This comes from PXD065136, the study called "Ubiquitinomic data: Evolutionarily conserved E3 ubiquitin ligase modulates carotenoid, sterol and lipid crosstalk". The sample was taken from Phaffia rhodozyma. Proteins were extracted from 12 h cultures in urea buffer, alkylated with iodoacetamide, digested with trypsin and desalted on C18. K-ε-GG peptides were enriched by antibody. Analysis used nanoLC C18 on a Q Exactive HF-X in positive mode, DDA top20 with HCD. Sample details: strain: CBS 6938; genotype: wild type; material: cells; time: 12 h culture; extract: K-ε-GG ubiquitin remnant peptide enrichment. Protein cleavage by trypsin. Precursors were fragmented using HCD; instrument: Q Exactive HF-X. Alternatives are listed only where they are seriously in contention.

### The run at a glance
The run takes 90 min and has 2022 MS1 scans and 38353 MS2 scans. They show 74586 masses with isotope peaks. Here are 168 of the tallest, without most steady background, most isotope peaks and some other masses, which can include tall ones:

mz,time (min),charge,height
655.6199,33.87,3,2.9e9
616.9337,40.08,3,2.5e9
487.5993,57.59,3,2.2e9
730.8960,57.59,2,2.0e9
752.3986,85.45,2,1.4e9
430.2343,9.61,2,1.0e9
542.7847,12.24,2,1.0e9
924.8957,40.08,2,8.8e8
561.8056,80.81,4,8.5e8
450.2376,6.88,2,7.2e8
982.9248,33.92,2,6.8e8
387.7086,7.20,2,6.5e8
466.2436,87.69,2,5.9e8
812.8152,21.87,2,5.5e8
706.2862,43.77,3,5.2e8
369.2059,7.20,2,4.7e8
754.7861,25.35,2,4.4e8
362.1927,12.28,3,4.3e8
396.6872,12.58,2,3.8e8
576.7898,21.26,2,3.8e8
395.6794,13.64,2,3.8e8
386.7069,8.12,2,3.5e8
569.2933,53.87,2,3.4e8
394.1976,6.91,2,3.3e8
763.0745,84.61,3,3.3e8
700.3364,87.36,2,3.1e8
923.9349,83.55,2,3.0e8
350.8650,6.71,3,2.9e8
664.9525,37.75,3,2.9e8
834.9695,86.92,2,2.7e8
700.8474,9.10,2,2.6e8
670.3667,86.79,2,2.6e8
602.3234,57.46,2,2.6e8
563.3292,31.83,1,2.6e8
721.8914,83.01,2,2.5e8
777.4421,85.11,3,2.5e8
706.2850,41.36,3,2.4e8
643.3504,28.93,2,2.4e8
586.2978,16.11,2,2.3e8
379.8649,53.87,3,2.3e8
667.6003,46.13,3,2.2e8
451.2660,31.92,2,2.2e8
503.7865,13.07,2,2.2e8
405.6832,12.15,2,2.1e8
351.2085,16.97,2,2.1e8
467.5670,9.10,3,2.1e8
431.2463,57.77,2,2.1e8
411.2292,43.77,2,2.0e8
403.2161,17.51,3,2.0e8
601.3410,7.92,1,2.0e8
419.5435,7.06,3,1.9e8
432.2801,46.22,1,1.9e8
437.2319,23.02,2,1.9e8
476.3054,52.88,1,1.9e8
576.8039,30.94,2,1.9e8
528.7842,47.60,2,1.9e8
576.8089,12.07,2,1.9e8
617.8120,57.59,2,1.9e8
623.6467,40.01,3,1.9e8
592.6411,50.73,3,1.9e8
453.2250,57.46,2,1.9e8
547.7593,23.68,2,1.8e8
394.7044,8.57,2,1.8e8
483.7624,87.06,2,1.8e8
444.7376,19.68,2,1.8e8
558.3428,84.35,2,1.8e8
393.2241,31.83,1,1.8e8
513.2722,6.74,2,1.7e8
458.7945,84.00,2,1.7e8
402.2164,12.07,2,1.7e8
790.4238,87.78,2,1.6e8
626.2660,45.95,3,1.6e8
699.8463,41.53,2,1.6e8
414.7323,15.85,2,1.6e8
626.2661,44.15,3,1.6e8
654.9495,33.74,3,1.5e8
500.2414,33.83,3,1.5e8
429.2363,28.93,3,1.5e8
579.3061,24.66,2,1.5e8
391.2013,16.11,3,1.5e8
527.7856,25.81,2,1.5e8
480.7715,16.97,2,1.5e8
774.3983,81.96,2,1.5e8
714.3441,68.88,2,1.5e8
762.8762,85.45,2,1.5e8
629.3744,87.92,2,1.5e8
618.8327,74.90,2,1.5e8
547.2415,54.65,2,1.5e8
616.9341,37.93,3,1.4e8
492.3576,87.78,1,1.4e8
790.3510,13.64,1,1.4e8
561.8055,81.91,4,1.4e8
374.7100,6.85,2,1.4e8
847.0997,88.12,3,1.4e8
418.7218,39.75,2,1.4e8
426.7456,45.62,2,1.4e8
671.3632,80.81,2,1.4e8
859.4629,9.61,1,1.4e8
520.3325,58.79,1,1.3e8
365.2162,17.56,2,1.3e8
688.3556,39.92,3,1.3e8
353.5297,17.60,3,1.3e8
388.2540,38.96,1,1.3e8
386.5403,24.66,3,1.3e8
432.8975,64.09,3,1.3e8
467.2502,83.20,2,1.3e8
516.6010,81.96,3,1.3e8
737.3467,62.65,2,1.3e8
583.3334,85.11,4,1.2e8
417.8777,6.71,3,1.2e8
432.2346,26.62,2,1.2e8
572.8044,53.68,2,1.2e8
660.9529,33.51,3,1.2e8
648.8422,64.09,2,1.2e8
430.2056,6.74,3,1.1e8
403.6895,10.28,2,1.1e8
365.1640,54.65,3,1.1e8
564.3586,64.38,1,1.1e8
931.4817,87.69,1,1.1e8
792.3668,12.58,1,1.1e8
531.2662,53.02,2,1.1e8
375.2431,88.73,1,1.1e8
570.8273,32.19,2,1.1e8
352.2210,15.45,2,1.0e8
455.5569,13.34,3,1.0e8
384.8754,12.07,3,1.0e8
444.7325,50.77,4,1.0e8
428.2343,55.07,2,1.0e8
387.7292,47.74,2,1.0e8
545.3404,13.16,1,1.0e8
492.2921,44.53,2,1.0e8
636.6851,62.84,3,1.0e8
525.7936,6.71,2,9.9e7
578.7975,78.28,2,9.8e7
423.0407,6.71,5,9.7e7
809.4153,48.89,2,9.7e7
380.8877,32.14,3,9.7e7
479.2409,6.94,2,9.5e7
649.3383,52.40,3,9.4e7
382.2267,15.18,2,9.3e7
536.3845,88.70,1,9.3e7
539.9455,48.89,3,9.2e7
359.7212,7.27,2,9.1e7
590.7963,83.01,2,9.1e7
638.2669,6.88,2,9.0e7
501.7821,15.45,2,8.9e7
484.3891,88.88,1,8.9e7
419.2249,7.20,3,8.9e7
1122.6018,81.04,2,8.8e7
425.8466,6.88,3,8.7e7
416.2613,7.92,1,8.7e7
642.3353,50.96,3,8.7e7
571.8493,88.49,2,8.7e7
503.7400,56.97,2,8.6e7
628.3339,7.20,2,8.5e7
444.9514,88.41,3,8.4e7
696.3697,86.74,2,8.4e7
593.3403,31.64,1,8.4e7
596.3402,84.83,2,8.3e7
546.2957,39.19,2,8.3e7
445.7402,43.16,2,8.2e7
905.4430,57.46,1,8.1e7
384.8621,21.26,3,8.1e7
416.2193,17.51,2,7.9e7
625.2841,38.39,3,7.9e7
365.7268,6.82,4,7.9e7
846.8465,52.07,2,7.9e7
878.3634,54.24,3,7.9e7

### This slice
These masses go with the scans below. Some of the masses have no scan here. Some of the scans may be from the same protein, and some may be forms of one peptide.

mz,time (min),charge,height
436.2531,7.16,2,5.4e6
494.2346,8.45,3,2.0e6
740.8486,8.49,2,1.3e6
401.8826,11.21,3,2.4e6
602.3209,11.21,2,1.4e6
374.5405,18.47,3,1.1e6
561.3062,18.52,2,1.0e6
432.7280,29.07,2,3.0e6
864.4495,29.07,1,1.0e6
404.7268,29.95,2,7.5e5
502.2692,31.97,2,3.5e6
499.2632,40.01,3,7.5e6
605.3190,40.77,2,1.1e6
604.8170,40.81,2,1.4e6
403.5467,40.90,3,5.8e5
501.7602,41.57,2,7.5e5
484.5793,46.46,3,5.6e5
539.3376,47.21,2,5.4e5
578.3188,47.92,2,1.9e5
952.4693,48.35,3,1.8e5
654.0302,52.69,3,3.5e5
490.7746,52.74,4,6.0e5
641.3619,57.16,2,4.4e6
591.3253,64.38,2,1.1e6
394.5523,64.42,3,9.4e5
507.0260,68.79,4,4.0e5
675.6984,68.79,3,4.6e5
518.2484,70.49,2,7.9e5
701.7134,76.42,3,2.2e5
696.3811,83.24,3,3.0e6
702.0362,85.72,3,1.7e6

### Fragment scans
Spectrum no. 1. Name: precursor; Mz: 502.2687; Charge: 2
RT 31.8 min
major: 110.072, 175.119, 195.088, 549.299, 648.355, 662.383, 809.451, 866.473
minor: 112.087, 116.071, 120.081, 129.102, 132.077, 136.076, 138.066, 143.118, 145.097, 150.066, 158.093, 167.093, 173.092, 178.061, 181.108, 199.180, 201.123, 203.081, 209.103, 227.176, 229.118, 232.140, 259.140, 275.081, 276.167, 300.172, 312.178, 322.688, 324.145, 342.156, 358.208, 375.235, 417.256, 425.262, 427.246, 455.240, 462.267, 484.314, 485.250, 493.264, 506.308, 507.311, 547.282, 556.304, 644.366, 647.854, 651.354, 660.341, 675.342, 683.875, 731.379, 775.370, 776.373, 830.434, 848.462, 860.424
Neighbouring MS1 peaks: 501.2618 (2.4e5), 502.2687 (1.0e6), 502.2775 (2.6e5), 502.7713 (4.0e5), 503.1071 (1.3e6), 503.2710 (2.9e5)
Potential peptides:
1. HGFISSVTR [99%]
What each peak is: 110.072 imm. H, 112.087 imm. R-NH3, 120.081 imm. F, 158.093 y(1)-NH3, 167.093 a(2), 175.119 y(1), 195.088 b(2), 201.123 internal IS, 259.140 y(2)-NH3, 276.167 y(2), 322.688 y(6)-H2O^2, 324.145 b(3)-H2O, 342.156 b(3), 358.208 y(3)-NH3, 375.235 y(3), 427.246 a(4), 455.240 b(4), 462.267 y(4), 493.264 parent-H2O^2, 549.299 y(5), 662.383 y(6), 809.451 y(7), 848.462 y(8)-H2O, 866.473 y(8)

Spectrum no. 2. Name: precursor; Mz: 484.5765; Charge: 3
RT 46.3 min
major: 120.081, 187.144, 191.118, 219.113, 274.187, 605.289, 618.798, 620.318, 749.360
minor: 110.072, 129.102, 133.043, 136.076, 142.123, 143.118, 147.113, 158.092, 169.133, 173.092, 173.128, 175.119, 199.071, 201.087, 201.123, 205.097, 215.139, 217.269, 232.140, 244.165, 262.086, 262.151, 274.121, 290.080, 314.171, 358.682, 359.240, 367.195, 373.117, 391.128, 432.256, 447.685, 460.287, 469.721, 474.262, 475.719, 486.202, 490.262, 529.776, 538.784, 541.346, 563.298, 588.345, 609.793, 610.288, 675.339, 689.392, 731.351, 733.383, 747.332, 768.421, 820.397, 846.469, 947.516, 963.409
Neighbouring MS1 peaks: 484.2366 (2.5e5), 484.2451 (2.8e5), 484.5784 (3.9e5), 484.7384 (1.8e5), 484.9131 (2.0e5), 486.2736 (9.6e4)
Potential peptides:
1. TLC(cam)ETLKDSEVR as its M+1 isotope [90%]
What each peak is: 133.043 imm. C(cam), 158.092 y(1)-NH3, 175.119 y(1), 187.144 a(2), 215.139 b(2), 262.086 internal C(cam)E-CO, 274.121 internal LC(cam), 274.187 y(2), 290.080 internal C(cam)E, 358.682 y(6)-NH3^2, 367.195 y(6)^2, 373.117 internal C(cam)ET-H2O, 391.128 internal C(cam)ET, 474.262 y(8)^2, 486.202 b(4)-H2O, 490.262 y(4), 529.776 y(9)-H2O^2, 538.784 y(9)^2, 605.289 y(5), 609.793 y(10)-H2O^2, 610.288 y(10)-NH3^2, 618.798 y(10)^2, 675.339 y(11)^2, 733.383 y(6), 846.469 y(7), 947.516 y(8)

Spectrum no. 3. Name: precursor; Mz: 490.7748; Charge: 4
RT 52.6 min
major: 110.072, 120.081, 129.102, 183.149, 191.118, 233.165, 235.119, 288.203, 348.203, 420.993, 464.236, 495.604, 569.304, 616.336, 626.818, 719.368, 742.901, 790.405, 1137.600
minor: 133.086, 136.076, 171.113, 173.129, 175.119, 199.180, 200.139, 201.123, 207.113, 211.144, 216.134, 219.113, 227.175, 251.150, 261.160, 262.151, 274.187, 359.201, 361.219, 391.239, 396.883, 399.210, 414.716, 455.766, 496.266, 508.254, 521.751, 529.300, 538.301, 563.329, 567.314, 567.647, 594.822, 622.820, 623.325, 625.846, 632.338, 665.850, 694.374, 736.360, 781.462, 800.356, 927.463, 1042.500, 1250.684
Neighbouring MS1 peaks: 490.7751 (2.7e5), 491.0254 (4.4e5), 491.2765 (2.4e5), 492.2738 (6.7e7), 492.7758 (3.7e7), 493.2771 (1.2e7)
Potential peptides:
1. LFSKPHLPIHASSQEIR [99%]
What each peak is: 110.072 imm. H, 120.081 imm. F, 175.119 y(1), 183.149 internal LP-CO, 211.144 internal LP, 216.134 internal SK, 233.165 a(2), 235.119 internal PH, 251.150 internal HL, 261.160 b(2), 288.203 y(2), 348.203 internal PHL, 464.236 y(8)^2, 495.604 y(13)^3, 538.301 y(14)^3, 567.314 y(15)^3, 567.647 y(15)^3 13C, 569.304 y(10)^2, 616.336 y(16)^3, 625.846 y(11)^2, 632.338 y(5), 694.374 y(12)^2, 719.368 y(6), 742.901 y(13)^2, 790.405 y(7), 927.463 y(8), 1137.600 y(10), 1250.684 y(11)

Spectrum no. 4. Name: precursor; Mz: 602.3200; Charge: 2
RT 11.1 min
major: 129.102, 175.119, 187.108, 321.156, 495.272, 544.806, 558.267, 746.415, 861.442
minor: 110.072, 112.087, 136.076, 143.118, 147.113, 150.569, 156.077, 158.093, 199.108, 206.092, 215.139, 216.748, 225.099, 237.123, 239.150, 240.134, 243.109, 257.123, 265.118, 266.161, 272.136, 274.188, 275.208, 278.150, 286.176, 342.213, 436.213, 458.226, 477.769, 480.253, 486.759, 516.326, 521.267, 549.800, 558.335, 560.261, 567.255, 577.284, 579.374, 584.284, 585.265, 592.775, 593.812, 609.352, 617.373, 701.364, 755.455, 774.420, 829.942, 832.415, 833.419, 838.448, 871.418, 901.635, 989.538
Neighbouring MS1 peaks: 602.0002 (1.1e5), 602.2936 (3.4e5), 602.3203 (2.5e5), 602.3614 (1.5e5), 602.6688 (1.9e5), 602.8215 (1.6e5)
Potential peptides:
1. DVKDETK(gg)VR [99%]
What each peak is: 112.087 imm. R-NH3, 158.093 y(1)-NH3, 175.119 y(1), 187.108 a(2), 274.188 y(2), 458.226 b(4), 486.759 y(7)-NH3^2, 495.272 y(7)^2, 516.326 y(3), 544.806 y(8)^2, 593.812 parent-NH3^2, 617.373 y(4), 746.415 y(5), 861.442 y(6), 989.538 y(7)

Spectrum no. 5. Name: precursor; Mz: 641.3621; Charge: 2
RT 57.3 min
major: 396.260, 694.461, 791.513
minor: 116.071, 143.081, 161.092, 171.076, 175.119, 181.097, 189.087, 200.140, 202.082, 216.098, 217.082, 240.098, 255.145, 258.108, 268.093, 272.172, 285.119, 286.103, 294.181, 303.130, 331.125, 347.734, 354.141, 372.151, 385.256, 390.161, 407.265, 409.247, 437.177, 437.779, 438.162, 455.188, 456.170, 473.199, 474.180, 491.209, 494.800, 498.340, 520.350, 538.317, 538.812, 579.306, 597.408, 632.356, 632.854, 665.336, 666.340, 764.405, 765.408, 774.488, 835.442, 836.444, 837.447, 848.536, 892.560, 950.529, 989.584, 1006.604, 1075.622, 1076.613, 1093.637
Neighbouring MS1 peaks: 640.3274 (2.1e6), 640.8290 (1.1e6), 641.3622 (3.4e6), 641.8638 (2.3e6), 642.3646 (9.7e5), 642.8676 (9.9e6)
Potential peptides:
1. STSNTPPVIIPR [99%]
What each peak is: 161.092 a(2), 171.076 b(2)-H2O, 175.119 y(1), 189.087 b(2), 202.082 internal SN, 216.098 internal NT, 255.145 y(2)-NH3, 258.108 b(3)-H2O, 272.172 y(2), 285.119 internal TSN-H2O, 294.181 internal PPV, 303.130 internal TSN, 347.734 y(6)^2, 372.151 b(4)-H2O, 385.256 y(3), 390.161 b(4), 396.260 y(7)^2, 407.265 internal PPVI, 437.779 y(8)-H2O^2, 473.199 b(5)-H2O, 474.180 b(5)-NH3, 491.209 b(5), 494.800 y(9)-H2O^2, 498.340 y(4), 520.350 internal PPVII, 538.317 y(10)-H2O^2, 538.812 y(10)-NH3^2, 597.408 y(5), 632.356 parent-H2O^2, 632.854 parent-NH3^2, 694.461 y(6), 774.488 y(7)-NH3, 791.513 y(7), 892.560 y(8), 989.584 y(9)-NH3, 1006.604 y(9), 1075.622 y(10)-H2O, 1076.613 y(10)-NH3, 1093.637 y(10)

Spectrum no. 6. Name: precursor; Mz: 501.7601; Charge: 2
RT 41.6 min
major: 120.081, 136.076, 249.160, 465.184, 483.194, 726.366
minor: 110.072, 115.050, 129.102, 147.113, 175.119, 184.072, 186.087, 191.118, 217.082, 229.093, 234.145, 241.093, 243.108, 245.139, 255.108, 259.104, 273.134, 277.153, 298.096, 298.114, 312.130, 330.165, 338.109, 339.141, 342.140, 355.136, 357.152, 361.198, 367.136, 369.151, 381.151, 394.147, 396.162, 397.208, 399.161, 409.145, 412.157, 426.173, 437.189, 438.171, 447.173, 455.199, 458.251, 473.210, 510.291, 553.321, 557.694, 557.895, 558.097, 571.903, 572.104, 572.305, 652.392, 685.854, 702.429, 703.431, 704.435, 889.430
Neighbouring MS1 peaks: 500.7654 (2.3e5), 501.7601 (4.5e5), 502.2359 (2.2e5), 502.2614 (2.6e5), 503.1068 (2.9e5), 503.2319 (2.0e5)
Potential peptides:
1. LYSEIYSK [90%]
What each peak is: 129.102 y(1)-H2O, 136.076 imm. Y, 147.113 y(1), 234.145 y(2), 249.160 a(2), 277.153 b(2), 330.165 internal SEI, 397.208 y(3), 510.291 y(4), 726.366 y(6), 889.430 y(7)

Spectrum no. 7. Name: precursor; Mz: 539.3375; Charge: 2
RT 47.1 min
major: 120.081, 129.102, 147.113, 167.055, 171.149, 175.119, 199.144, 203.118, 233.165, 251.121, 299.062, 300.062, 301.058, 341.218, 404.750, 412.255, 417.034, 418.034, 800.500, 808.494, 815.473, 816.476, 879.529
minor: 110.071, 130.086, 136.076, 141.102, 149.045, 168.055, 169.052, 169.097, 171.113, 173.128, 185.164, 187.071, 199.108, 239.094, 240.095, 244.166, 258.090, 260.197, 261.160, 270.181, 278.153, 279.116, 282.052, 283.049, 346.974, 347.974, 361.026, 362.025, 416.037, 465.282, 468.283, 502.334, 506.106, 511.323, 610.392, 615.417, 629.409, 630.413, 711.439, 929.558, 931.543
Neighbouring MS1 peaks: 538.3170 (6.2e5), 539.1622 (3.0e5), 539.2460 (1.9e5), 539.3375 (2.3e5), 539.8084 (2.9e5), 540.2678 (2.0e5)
Potential peptides:
1. VVAPTVVAPPK [99%]
What each peak is: 129.102 y(1)-H2O, 130.086 y(1)-NH3, 147.113 y(1), 171.149 a(2), 199.144 b(2), 244.166 y(2), 270.181 b(3), 341.218 y(3), 404.750 y(8)^2, 412.255 y(4), 468.283 b(5), 511.323 y(5), 610.392 y(6), 711.439 y(7), 808.494 y(8), 879.529 y(9)

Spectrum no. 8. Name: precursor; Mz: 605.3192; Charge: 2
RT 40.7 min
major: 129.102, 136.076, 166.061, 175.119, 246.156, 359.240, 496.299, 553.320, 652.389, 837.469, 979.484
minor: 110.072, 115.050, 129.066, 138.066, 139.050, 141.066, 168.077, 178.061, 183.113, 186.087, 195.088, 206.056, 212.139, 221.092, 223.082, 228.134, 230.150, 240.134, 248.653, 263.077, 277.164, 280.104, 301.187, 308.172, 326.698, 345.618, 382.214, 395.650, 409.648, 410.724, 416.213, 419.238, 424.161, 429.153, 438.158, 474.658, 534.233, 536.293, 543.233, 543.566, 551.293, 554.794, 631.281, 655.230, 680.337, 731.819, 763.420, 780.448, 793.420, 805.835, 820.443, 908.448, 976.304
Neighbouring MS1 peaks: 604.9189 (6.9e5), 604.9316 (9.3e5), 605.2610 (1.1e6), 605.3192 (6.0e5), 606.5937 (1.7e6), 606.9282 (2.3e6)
Potential peptides:
1. TKADLEAFSAR as its M+1 isotope [99%]
What each peak is: 175.119 y(1), 212.139 b(2)-H2O, 230.150 b(2), 246.156 y(2), 301.187 b(3), 416.213 b(4), 551.293 y(5), 680.337 y(6), 793.420 y(7), 908.448 y(8), 979.484 y(9)

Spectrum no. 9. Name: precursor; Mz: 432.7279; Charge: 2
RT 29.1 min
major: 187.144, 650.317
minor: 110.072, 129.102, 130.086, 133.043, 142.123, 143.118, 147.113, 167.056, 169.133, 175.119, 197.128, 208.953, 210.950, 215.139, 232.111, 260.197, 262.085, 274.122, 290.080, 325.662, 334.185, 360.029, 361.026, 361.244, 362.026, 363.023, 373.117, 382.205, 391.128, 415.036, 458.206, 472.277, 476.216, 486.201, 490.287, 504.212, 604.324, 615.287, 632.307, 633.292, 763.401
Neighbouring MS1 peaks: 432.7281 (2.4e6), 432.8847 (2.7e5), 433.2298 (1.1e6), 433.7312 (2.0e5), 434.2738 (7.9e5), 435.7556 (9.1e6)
Potential peptides:
1. TLC(cam)ETLK [99%]
What each peak is: 129.102 y(1)-H2O, 130.086 y(1)-NH3, 133.043 imm. C(cam), 147.113 y(1), 187.144 a(2), 197.128 b(2)-H2O, 215.139 b(2), 260.197 y(2), 262.085 internal C(cam)E-CO, 274.122 internal LC(cam), 290.080 internal C(cam)E, 325.662 y(5)^2, 361.244 y(3), 373.117 internal C(cam)ET-H2O, 382.205 y(6)^2, 391.128 internal C(cam)ET, 472.277 y(4)-H2O, 476.216 a(4), 486.201 b(4)-H2O, 490.287 y(4), 504.212 b(4), 632.307 y(5)-H2O, 633.292 y(5)-NH3, 650.317 y(5), 763.401 y(6)

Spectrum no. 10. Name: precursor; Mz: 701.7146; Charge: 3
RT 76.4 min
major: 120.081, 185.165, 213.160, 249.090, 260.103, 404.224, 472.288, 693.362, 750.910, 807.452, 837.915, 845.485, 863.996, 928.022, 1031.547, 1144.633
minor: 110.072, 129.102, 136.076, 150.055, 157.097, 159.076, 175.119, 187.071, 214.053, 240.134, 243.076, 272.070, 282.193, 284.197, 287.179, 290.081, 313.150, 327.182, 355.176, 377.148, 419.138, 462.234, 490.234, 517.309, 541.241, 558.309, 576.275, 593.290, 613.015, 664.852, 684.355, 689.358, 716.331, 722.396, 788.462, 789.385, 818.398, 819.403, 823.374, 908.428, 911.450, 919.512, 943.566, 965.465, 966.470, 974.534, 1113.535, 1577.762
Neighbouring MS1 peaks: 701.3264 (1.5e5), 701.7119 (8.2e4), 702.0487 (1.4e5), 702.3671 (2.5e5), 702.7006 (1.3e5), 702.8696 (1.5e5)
Potential peptides:
1. TM(ox)QLLGSQIGDTRPISLTR [90%]
What each peak is: 175.119 y(1), 249.090 b(2), 284.197 internal LLG, 313.150 b(3)-CH4SO, 377.148 b(3), 462.234 a(4), 472.288 y(8)^2, 490.234 b(4), 558.309 y(10)^2, 722.396 y(13)^2, 750.910 y(14)^2, 807.452 y(15)^2, 863.996 y(16)^2, 919.512 y(17)-NH3^2, 928.022 y(17)^2, 943.566 y(8)

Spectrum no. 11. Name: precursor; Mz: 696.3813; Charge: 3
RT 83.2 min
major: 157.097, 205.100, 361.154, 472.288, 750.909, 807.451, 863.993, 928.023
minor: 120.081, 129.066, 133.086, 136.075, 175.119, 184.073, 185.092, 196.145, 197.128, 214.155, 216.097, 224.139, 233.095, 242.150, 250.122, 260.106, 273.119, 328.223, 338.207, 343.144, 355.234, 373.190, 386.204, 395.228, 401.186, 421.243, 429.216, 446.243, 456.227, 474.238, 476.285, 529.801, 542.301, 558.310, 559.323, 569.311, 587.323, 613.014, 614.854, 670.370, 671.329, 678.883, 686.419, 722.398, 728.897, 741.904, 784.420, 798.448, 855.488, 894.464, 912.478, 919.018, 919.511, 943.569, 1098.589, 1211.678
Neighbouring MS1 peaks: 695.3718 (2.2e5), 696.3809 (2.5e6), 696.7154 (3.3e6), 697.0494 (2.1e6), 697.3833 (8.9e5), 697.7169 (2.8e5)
Compared with scan 10, the neutral mass is about 16.00 Da lighter. Shared peaks include scan 10's y(8), y(8)^2, y(10)^2, y(13)^2, y(14)^2, y(15)^2, y(16)^2 and y(17)^2. Shifted by that mass: that scan's b(2) to 233.095, b(3) to 361.154, b(4) to 474.238.
Potential peptides:
1. TMQLLGSQIGDTRPISLTR [99%]
What each peak is: 175.119 y(1), 205.100 a(2), 214.155 internal QL-CO, 216.097 internal SQ, 233.095 b(2), 242.150 internal QL, 260.106 internal MQ, 273.119 internal GSQ, 343.144 b(3)-H2O, 355.234 internal QLL, 361.154 b(3), 373.190 internal MQL, 386.204 internal LGSQ, 446.243 a(4), 456.227 b(4)-H2O, 472.288 y(8)^2, 474.238 b(4), 476.285 y(4), 529.801 y(9)^2, 558.310 y(10)^2, 559.323 a(5), 569.311 b(5)-H2O, 587.323 b(5), 614.854 y(11)^2, 670.370 y(12)-NH3^2, 678.883 y(12)^2, 686.419 y(6), 722.398 y(13)^2, 741.904 y(14)-H2O^2, 750.909 y(14)^2, 798.448 y(15)-H2O^2, 807.451 y(15)^2, 855.488 y(16)-NH3^2, 863.993 y(16)^2, 919.018 y(17)-H2O^2, 919.511 y(17)-NH3^2, 928.023 y(17)^2, 943.569 y(8), 1098.589 y(10)-NH3, 1211.678 y(11)-NH3

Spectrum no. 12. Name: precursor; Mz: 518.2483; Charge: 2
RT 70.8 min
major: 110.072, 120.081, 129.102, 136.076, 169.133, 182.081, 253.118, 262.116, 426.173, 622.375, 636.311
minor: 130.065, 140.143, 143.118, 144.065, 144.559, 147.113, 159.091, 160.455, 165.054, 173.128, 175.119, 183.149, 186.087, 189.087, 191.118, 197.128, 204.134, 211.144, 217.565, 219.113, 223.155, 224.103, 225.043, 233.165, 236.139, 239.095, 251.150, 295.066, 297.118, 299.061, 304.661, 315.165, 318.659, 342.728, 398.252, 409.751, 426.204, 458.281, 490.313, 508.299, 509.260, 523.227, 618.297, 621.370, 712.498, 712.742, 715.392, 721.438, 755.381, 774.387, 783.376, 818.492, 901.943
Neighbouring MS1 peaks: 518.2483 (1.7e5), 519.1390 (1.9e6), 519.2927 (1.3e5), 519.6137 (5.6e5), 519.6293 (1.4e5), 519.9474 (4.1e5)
Potential peptides:
1. HSSNPLFAY [98%]
What each peak is: 110.072 imm. H, 120.081 imm. F, 136.076 imm. Y, 182.081 y(1), 183.149 internal PL-CO, 191.118 internal FA-CO, 211.144 internal PL, 219.113 internal FA, 253.118 y(2), 262.116 b(5)^2, 318.659 b(6)^2, 426.173 b(4), 523.227 b(5), 618.297 b(6)-H2O, 636.311 b(6), 755.381 a(7), 783.376 b(7)

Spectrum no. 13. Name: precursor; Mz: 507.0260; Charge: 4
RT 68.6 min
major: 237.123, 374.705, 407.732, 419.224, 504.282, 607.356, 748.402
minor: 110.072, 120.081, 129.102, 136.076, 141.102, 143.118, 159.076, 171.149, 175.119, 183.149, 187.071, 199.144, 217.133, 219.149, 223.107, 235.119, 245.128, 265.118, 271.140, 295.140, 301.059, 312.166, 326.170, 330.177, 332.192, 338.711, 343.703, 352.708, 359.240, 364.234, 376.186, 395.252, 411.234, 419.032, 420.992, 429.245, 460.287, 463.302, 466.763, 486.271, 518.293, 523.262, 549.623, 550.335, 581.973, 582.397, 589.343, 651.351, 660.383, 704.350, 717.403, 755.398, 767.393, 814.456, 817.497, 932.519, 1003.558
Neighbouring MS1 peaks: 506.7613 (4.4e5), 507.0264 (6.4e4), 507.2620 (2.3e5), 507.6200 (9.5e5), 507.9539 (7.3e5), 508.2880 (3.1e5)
Potential peptides:
1. APLPHNLC(cam)AHLQNVTLAR [90%]
What each peak is: 110.072 imm. H, 141.102 a(2), 175.119 y(1), 359.240 y(3), 460.287 y(4), 549.623 y(14)^3, 581.973 y(15)^3, 755.398 y(13)^2

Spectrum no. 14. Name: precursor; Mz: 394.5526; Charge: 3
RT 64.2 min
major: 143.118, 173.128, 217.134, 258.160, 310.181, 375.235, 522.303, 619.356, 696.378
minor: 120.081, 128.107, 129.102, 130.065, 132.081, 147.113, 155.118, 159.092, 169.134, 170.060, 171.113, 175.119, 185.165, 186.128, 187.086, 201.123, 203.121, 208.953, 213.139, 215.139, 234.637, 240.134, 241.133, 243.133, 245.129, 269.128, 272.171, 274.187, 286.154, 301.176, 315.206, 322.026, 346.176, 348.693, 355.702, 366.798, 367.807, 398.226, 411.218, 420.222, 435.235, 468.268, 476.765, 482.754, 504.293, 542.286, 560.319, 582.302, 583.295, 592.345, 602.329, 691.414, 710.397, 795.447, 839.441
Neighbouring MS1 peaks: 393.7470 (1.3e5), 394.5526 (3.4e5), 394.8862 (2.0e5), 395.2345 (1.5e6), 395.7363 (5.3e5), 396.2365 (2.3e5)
Potential peptides:
1. TVWVLDGHVR [99%]
What each peak is: 159.092 imm. W, 173.128 a(2), 175.119 y(1), 201.123 b(2), 234.637 y(4)^2, 274.187 y(2), 348.693 y(6)^2, 398.226 y(7)^2, 468.268 y(4), 482.754 y(8)-NH3^2, 583.295 y(5), 696.378 y(6), 795.447 y(7)

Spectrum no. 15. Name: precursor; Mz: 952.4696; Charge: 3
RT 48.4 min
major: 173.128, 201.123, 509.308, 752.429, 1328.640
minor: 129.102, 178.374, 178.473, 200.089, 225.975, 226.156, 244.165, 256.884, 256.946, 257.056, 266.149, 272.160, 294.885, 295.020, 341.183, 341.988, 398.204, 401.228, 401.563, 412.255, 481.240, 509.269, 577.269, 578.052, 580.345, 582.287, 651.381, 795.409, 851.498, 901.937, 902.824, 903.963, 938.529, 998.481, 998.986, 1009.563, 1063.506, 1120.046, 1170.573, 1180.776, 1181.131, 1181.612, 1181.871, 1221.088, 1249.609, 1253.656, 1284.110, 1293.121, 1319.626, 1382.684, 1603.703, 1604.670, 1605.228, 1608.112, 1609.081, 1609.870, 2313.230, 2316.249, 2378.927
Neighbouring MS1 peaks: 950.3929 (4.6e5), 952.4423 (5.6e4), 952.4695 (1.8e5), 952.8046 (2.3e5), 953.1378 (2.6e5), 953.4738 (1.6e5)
Potential peptides:
1. TVASGTTIEGEGENKEAGDASVTAAPPAPK [90%]
What each peak is: 129.102 y(1)-H2O, 173.128 a(2), 201.123 b(2), 226.156 y(2)-H2O, 244.165 y(2), 266.149 internal APP, 272.160 b(3), 341.183 b(4)-H2O, 398.204 b(5)-H2O, 412.255 y(4), 509.308 y(5), 580.345 y(6), 651.381 y(7), 752.429 y(8), 851.498 y(9), 938.529 y(10), 998.481 y(21)^2, 1009.563 y(11), 1181.612 y(13), 1284.110 y(27)-NH3^2, 1319.626 y(28)-NH3^2

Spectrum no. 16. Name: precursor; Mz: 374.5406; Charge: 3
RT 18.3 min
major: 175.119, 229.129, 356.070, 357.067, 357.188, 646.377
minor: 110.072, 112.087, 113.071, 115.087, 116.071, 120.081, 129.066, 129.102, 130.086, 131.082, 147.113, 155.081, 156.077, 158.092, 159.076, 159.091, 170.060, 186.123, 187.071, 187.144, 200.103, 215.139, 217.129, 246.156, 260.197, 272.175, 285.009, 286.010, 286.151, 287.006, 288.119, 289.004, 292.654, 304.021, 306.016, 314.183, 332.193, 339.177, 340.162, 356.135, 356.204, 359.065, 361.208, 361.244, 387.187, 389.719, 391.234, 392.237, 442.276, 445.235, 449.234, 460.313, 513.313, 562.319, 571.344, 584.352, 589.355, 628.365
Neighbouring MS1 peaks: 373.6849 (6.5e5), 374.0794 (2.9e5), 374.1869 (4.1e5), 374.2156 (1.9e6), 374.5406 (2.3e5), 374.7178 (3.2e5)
Potential peptides:
1. TLEGHAAPVAR [99%]
What each peak is: 110.072 imm. H, 112.087 imm. R-NH3, 158.092 y(1)-NH3, 175.119 y(1), 187.144 a(2), 215.139 b(2), 229.129 y(2)-NH3, 246.156 y(2), 361.208 y(7)^2, 389.719 y(8)^2, 442.276 y(4), 445.235 y(9)-H2O^2, 513.313 y(5), 584.352 y(6)
Likely interfering peptide: TGEVTLK, 2+, precursor 374.22. Ions: 147.113 y(1), 159.076 b(2), 260.197 y(2), 288.119 b(3), 361.244 y(3), 387.187 b(4), 460.313 y(4), 589.355 y(5), 646.377 y(6)

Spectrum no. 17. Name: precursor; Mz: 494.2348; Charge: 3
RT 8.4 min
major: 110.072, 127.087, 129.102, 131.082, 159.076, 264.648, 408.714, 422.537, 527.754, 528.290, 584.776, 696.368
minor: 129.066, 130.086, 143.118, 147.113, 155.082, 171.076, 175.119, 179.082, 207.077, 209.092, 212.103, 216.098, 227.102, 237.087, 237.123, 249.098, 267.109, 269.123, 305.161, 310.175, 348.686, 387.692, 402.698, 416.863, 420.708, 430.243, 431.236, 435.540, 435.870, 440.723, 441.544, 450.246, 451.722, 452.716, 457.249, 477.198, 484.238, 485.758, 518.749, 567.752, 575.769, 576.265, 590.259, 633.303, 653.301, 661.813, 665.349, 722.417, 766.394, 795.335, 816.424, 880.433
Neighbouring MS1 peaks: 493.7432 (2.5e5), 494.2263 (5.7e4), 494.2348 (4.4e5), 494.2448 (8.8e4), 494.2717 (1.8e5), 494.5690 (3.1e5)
Potential peptides:
1. SAGPNSSNTHPGAAGR [99%]
What each peak is: 110.072 imm. H, 127.087 internal GP-CO, 129.066 internal AG, 131.082 a(2), 155.082 internal GP, 159.076 b(2), 175.119 y(1), 212.103 internal PN, 216.098 b(3), 264.648 y(6)^2, 269.123 internal GPN, 422.537 y(13)^3, 431.236 y(5), 440.723 y(9)^2, 441.544 y(14)^3, 484.238 y(10)^2, 518.749 y(11)-H2O^2, 527.754 y(11)^2, 528.290 y(6), 575.769 y(12)-H2O^2, 576.265 y(12)-NH3^2, 584.776 y(12)^2, 633.303 y(13)^2, 653.301 y(14)-NH3^2, 661.813 y(14)^2, 665.349 y(7), 766.394 y(8), 880.433 y(9)

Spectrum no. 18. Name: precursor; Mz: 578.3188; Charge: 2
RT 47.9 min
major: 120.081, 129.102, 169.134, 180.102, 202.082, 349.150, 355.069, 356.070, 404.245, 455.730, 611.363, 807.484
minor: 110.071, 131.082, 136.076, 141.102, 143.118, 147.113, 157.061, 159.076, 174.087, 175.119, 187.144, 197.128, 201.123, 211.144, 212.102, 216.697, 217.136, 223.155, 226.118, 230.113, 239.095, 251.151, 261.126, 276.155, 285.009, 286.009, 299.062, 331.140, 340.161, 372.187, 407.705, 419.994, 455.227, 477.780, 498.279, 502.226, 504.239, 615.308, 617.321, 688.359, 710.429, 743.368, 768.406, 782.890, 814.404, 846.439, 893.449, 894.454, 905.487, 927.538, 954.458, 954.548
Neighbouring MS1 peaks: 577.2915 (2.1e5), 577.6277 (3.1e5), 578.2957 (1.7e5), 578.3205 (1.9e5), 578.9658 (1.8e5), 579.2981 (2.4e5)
Potential peptides:
1. NSFPVIHSVR [99%]
What each peak is: 110.071 imm. H, 120.081 imm. F, 174.087 a(2), 175.119 y(1), 202.082 b(2), 331.140 b(3)-H2O, 349.150 b(3), 404.245 y(7)^2, 477.780 y(8)^2, 498.279 y(4), 611.363 y(5), 710.429 y(6), 807.484 y(7), 954.548 y(8)

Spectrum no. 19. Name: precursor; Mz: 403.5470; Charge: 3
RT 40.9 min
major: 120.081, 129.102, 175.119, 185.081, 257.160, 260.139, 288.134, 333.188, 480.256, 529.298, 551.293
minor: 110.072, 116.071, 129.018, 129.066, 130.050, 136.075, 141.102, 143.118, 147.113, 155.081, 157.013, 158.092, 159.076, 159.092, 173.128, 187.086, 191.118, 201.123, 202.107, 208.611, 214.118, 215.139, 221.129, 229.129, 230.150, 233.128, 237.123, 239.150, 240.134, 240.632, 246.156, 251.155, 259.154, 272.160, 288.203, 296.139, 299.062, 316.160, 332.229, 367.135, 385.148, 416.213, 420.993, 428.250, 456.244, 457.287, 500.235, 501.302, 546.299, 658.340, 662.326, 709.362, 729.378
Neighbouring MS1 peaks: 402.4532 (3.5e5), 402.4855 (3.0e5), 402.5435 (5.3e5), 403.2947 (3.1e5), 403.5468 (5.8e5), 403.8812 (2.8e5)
Potential peptides:
1. TKADLEAFSAR [99%]
What each peak is: 120.081 imm. F, 158.092 y(1)-NH3, 159.076 internal SA, 175.119 y(1), 208.611 b(4)^2, 229.129 y(2)-NH3, 230.150 b(2), 240.632 y(4)^2, 246.156 y(2), 316.160 y(3)-NH3, 333.188 y(3), 416.213 b(4), 428.250 internal KADL, 480.256 y(4), 501.302 a(5), 529.298 b(5), 551.293 y(5), 658.340 b(6), 662.326 y(6)-H2O, 729.378 b(7)

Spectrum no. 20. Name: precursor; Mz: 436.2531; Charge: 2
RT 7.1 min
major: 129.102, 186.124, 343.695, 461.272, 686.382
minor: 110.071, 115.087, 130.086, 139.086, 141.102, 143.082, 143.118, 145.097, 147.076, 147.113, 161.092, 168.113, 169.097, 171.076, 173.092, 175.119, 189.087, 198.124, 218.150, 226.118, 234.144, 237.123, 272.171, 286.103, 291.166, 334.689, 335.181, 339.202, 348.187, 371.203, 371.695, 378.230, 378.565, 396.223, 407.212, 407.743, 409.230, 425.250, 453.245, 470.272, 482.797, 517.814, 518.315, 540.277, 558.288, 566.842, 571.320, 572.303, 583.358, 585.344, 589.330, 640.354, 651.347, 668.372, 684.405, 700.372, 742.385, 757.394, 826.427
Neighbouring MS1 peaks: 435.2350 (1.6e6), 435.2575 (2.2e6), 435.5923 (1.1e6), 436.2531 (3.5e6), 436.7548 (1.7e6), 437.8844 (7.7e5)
Potential peptides:
1. GKPQLGGSK [99%]
What each peak is: 129.102 y(1)-H2O, 130.086 y(1)-NH3, 147.113 y(1), 168.113 b(2)-H2O, 169.097 b(2)-NH3, 186.124 b(2), 198.124 internal PQ-CO, 226.118 internal PQ, 234.144 y(2), 291.166 y(3), 334.689 y(7)-H2O^2, 335.181 y(7)-NH3^2, 339.202 internal PQL, 343.695 y(7)^2, 348.187 y(4), 396.223 internal PQLG, 407.743 y(8)^2, 453.245 internal PQLGG, 461.272 y(5), 540.277 internal PQLGGS, 571.320 y(6)-H2O, 572.303 y(6)-NH3, 589.330 y(6), 668.372 y(7)-H2O, 686.382 y(7)

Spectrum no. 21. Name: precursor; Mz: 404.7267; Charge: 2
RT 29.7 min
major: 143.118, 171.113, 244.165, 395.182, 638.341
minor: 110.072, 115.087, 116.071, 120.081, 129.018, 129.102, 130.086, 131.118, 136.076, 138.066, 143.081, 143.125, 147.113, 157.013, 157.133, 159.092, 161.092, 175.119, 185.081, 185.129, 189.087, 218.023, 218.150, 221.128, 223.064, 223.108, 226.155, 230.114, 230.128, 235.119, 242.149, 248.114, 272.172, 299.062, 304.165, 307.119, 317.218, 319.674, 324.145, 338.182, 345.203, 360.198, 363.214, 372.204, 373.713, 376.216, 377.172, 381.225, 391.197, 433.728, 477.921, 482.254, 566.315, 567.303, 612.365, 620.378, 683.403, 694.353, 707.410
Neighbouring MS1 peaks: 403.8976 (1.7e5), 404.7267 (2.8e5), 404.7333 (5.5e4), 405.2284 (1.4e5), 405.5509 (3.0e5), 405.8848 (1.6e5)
Potential peptides:
1. GLAWHPK [99%]
What each peak is: 110.072 imm. H, 129.102 y(1)-H2O, 130.086 y(1)-NH3, 143.118 a(2), 147.113 y(1), 157.133 internal LA-CO, 159.092 imm. W, 171.113 b(2), 185.129 internal LA, 226.155 y(2)-H2O, 235.119 internal HP, 242.149 b(3), 244.165 y(2), 319.674 y(5)^2, 324.145 internal WH, 363.214 y(3)-H2O, 376.216 y(6)^2, 381.225 y(3), 395.182 internal AWH, 567.303 y(4), 638.341 y(5)

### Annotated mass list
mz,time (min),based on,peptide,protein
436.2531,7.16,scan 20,GKPQLGGSK,Eukaryotic translation initiation factor 3 30 kDa subunit (A0A0F7SL80)
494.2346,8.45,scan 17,SAGPNSSNTHPGAAGR,RNA-binding protein LARP/SRO9 and related La domain proteins (A0A0F7SI11)
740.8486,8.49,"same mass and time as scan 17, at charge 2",SAGPNSSNTHPGAAGR,RNA-binding protein LARP/SRO9 and related La domain proteins (A0A0F7SI11)
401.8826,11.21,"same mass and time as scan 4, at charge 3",DVKDETK(gg)VR,RNA-binding protein LARP/SRO9 and related La domain proteins (A0A0F7SI11)
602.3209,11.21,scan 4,DVKDETK(gg)VR,RNA-binding protein LARP/SRO9 and related La domain proteins (A0A0F7SI11)
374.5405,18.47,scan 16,TLEGHAAPVAR,U4/U6 small nuclear ribonucleoprotein Prp4 (Contains WD40 repeats) (A0A0F7SVI7)
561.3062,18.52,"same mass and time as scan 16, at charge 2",TLEGHAAPVAR,U4/U6 small nuclear ribonucleoprotein Prp4 (Contains WD40 repeats) (A0A0F7SVI7)
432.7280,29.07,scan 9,TLC(cam)ETLK,Eukaryotic translation initiation factor 3 30 kDa subunit (A0A0F7SL80)
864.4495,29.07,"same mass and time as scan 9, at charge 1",TLC(cam)ETLK,Eukaryotic translation initiation factor 3 30 kDa subunit (A0A0F7SL80)
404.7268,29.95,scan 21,GLAWHPK,U4/U6 small nuclear ribonucleoprotein Prp4 (Contains WD40 repeats) (A0A0F7SVI7)
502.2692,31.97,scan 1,HGFISSVTR,Ribosomal protein S8 (A0A0F7SVX9)
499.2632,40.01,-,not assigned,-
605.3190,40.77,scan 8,TKADLEAFSAR as its M+1 isotope,Eukaryotic translation initiation factor 3 30 kDa subunit (A0A0F7SL80)
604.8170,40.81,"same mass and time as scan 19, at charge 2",TKADLEAFSAR,Eukaryotic translation initiation factor 3 30 kDa subunit (A0A0F7SL80)
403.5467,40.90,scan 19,TKADLEAFSAR,Eukaryotic translation initiation factor 3 30 kDa subunit (A0A0F7SL80)
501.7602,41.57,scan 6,LYSEIYSK,Eukaryotic translation initiation factor 3 30 kDa subunit (A0A0F7SL80)
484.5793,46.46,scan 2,TLC(cam)ETLKDSEVR as its M+1 isotope,Eukaryotic translation initiation factor 3 30 kDa subunit (A0A0F7SL80)
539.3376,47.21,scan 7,VVAPTVVAPPK,Eukaryotic translation initiation factor 3 30 kDa subunit (A0A0F7SL80)
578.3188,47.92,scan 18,NSFPVIHSVR,Ribosomal protein S8 (A0A0F7SVX9)
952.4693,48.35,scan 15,TVASGTTIEGEGENKEAGDASVTAAPPAPK,RNA-binding protein LARP/SRO9 and related La domain proteins (A0A0F7SI11)
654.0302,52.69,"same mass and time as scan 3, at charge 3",LFSKPHLPIHASSQEIR,Ribosomal protein S8 (A0A0F7SVX9)
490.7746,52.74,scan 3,LFSKPHLPIHASSQEIR,Ribosomal protein S8 (A0A0F7SVX9)
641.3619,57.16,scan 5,STSNTPPVIIPR,Eukaryotic translation initiation factor 3 30 kDa subunit (A0A0F7SL80)
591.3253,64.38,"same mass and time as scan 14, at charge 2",TVWVLDGHVR,U4/U6 small nuclear ribonucleoprotein Prp4 (Contains WD40 repeats) (A0A0F7SVI7)
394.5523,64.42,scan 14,TVWVLDGHVR,U4/U6 small nuclear ribonucleoprotein Prp4 (Contains WD40 repeats) (A0A0F7SVI7)
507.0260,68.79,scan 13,APLPHNLC(cam)AHLQNVTLAR,Ribosomal protein S8 (A0A0F7SVX9)
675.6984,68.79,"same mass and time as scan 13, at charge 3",APLPHNLC(cam)AHLQNVTLAR,Ribosomal protein S8 (A0A0F7SVX9)
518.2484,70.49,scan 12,HSSNPLFAY,Eukaryotic translation initiation factor 3 30 kDa subunit (A0A0F7SL80)
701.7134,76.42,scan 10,TM(ox)QLLGSQIGDTRPISLTR,U4/U6 small nuclear ribonucleoprotein Prp4 (Contains WD40 repeats) (A0A0F7SVI7)
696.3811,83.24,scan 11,TMQLLGSQIGDTRPISLTR,U4/U6 small nuclear ribonucleoprotein Prp4 (Contains WD40 repeats) (A0A0F7SVI7)
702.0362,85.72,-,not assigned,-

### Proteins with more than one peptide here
- Scans 1, 3, 13 and 18: 4 peptides of Ribosomal protein S8 (A0A0F7SVX9, Phaffia rhodozyma). These scans cover residues 2-19, 41-49 and 83-109 of its 158 residues.
- Scans 2, 5, 6, 7, 8, 9, 12, 19 and 20: 8 peptides of Eukaryotic translation initiation factor 3 30 kDa subunit (A0A0F7SL80, Phaffia rhodozyma). These scans cover residues 22-33, 60-70, 149-176, 184-195 and 226-234 of its 257 residues.
- Scans 4, 15 and 17: 3 peptides of RNA-binding protein LARP/SRO9 and related La domain proteins (A0A0F7SI11, Phaffia rhodozyma). These scans cover residues 110-139, 273-288 and 541-549 of its 613 residues.
- Scans 10, 11, 14, 16 and 21: 4 peptides of U4/U6 small nuclear ribonucleoprotein Prp4 (Contains WD40 repeats) (A0A0F7SVI7, Phaffia rhodozyma). These scans cover residues 178-196, 236-242, 276-286 and 357-366 of its 547 residues.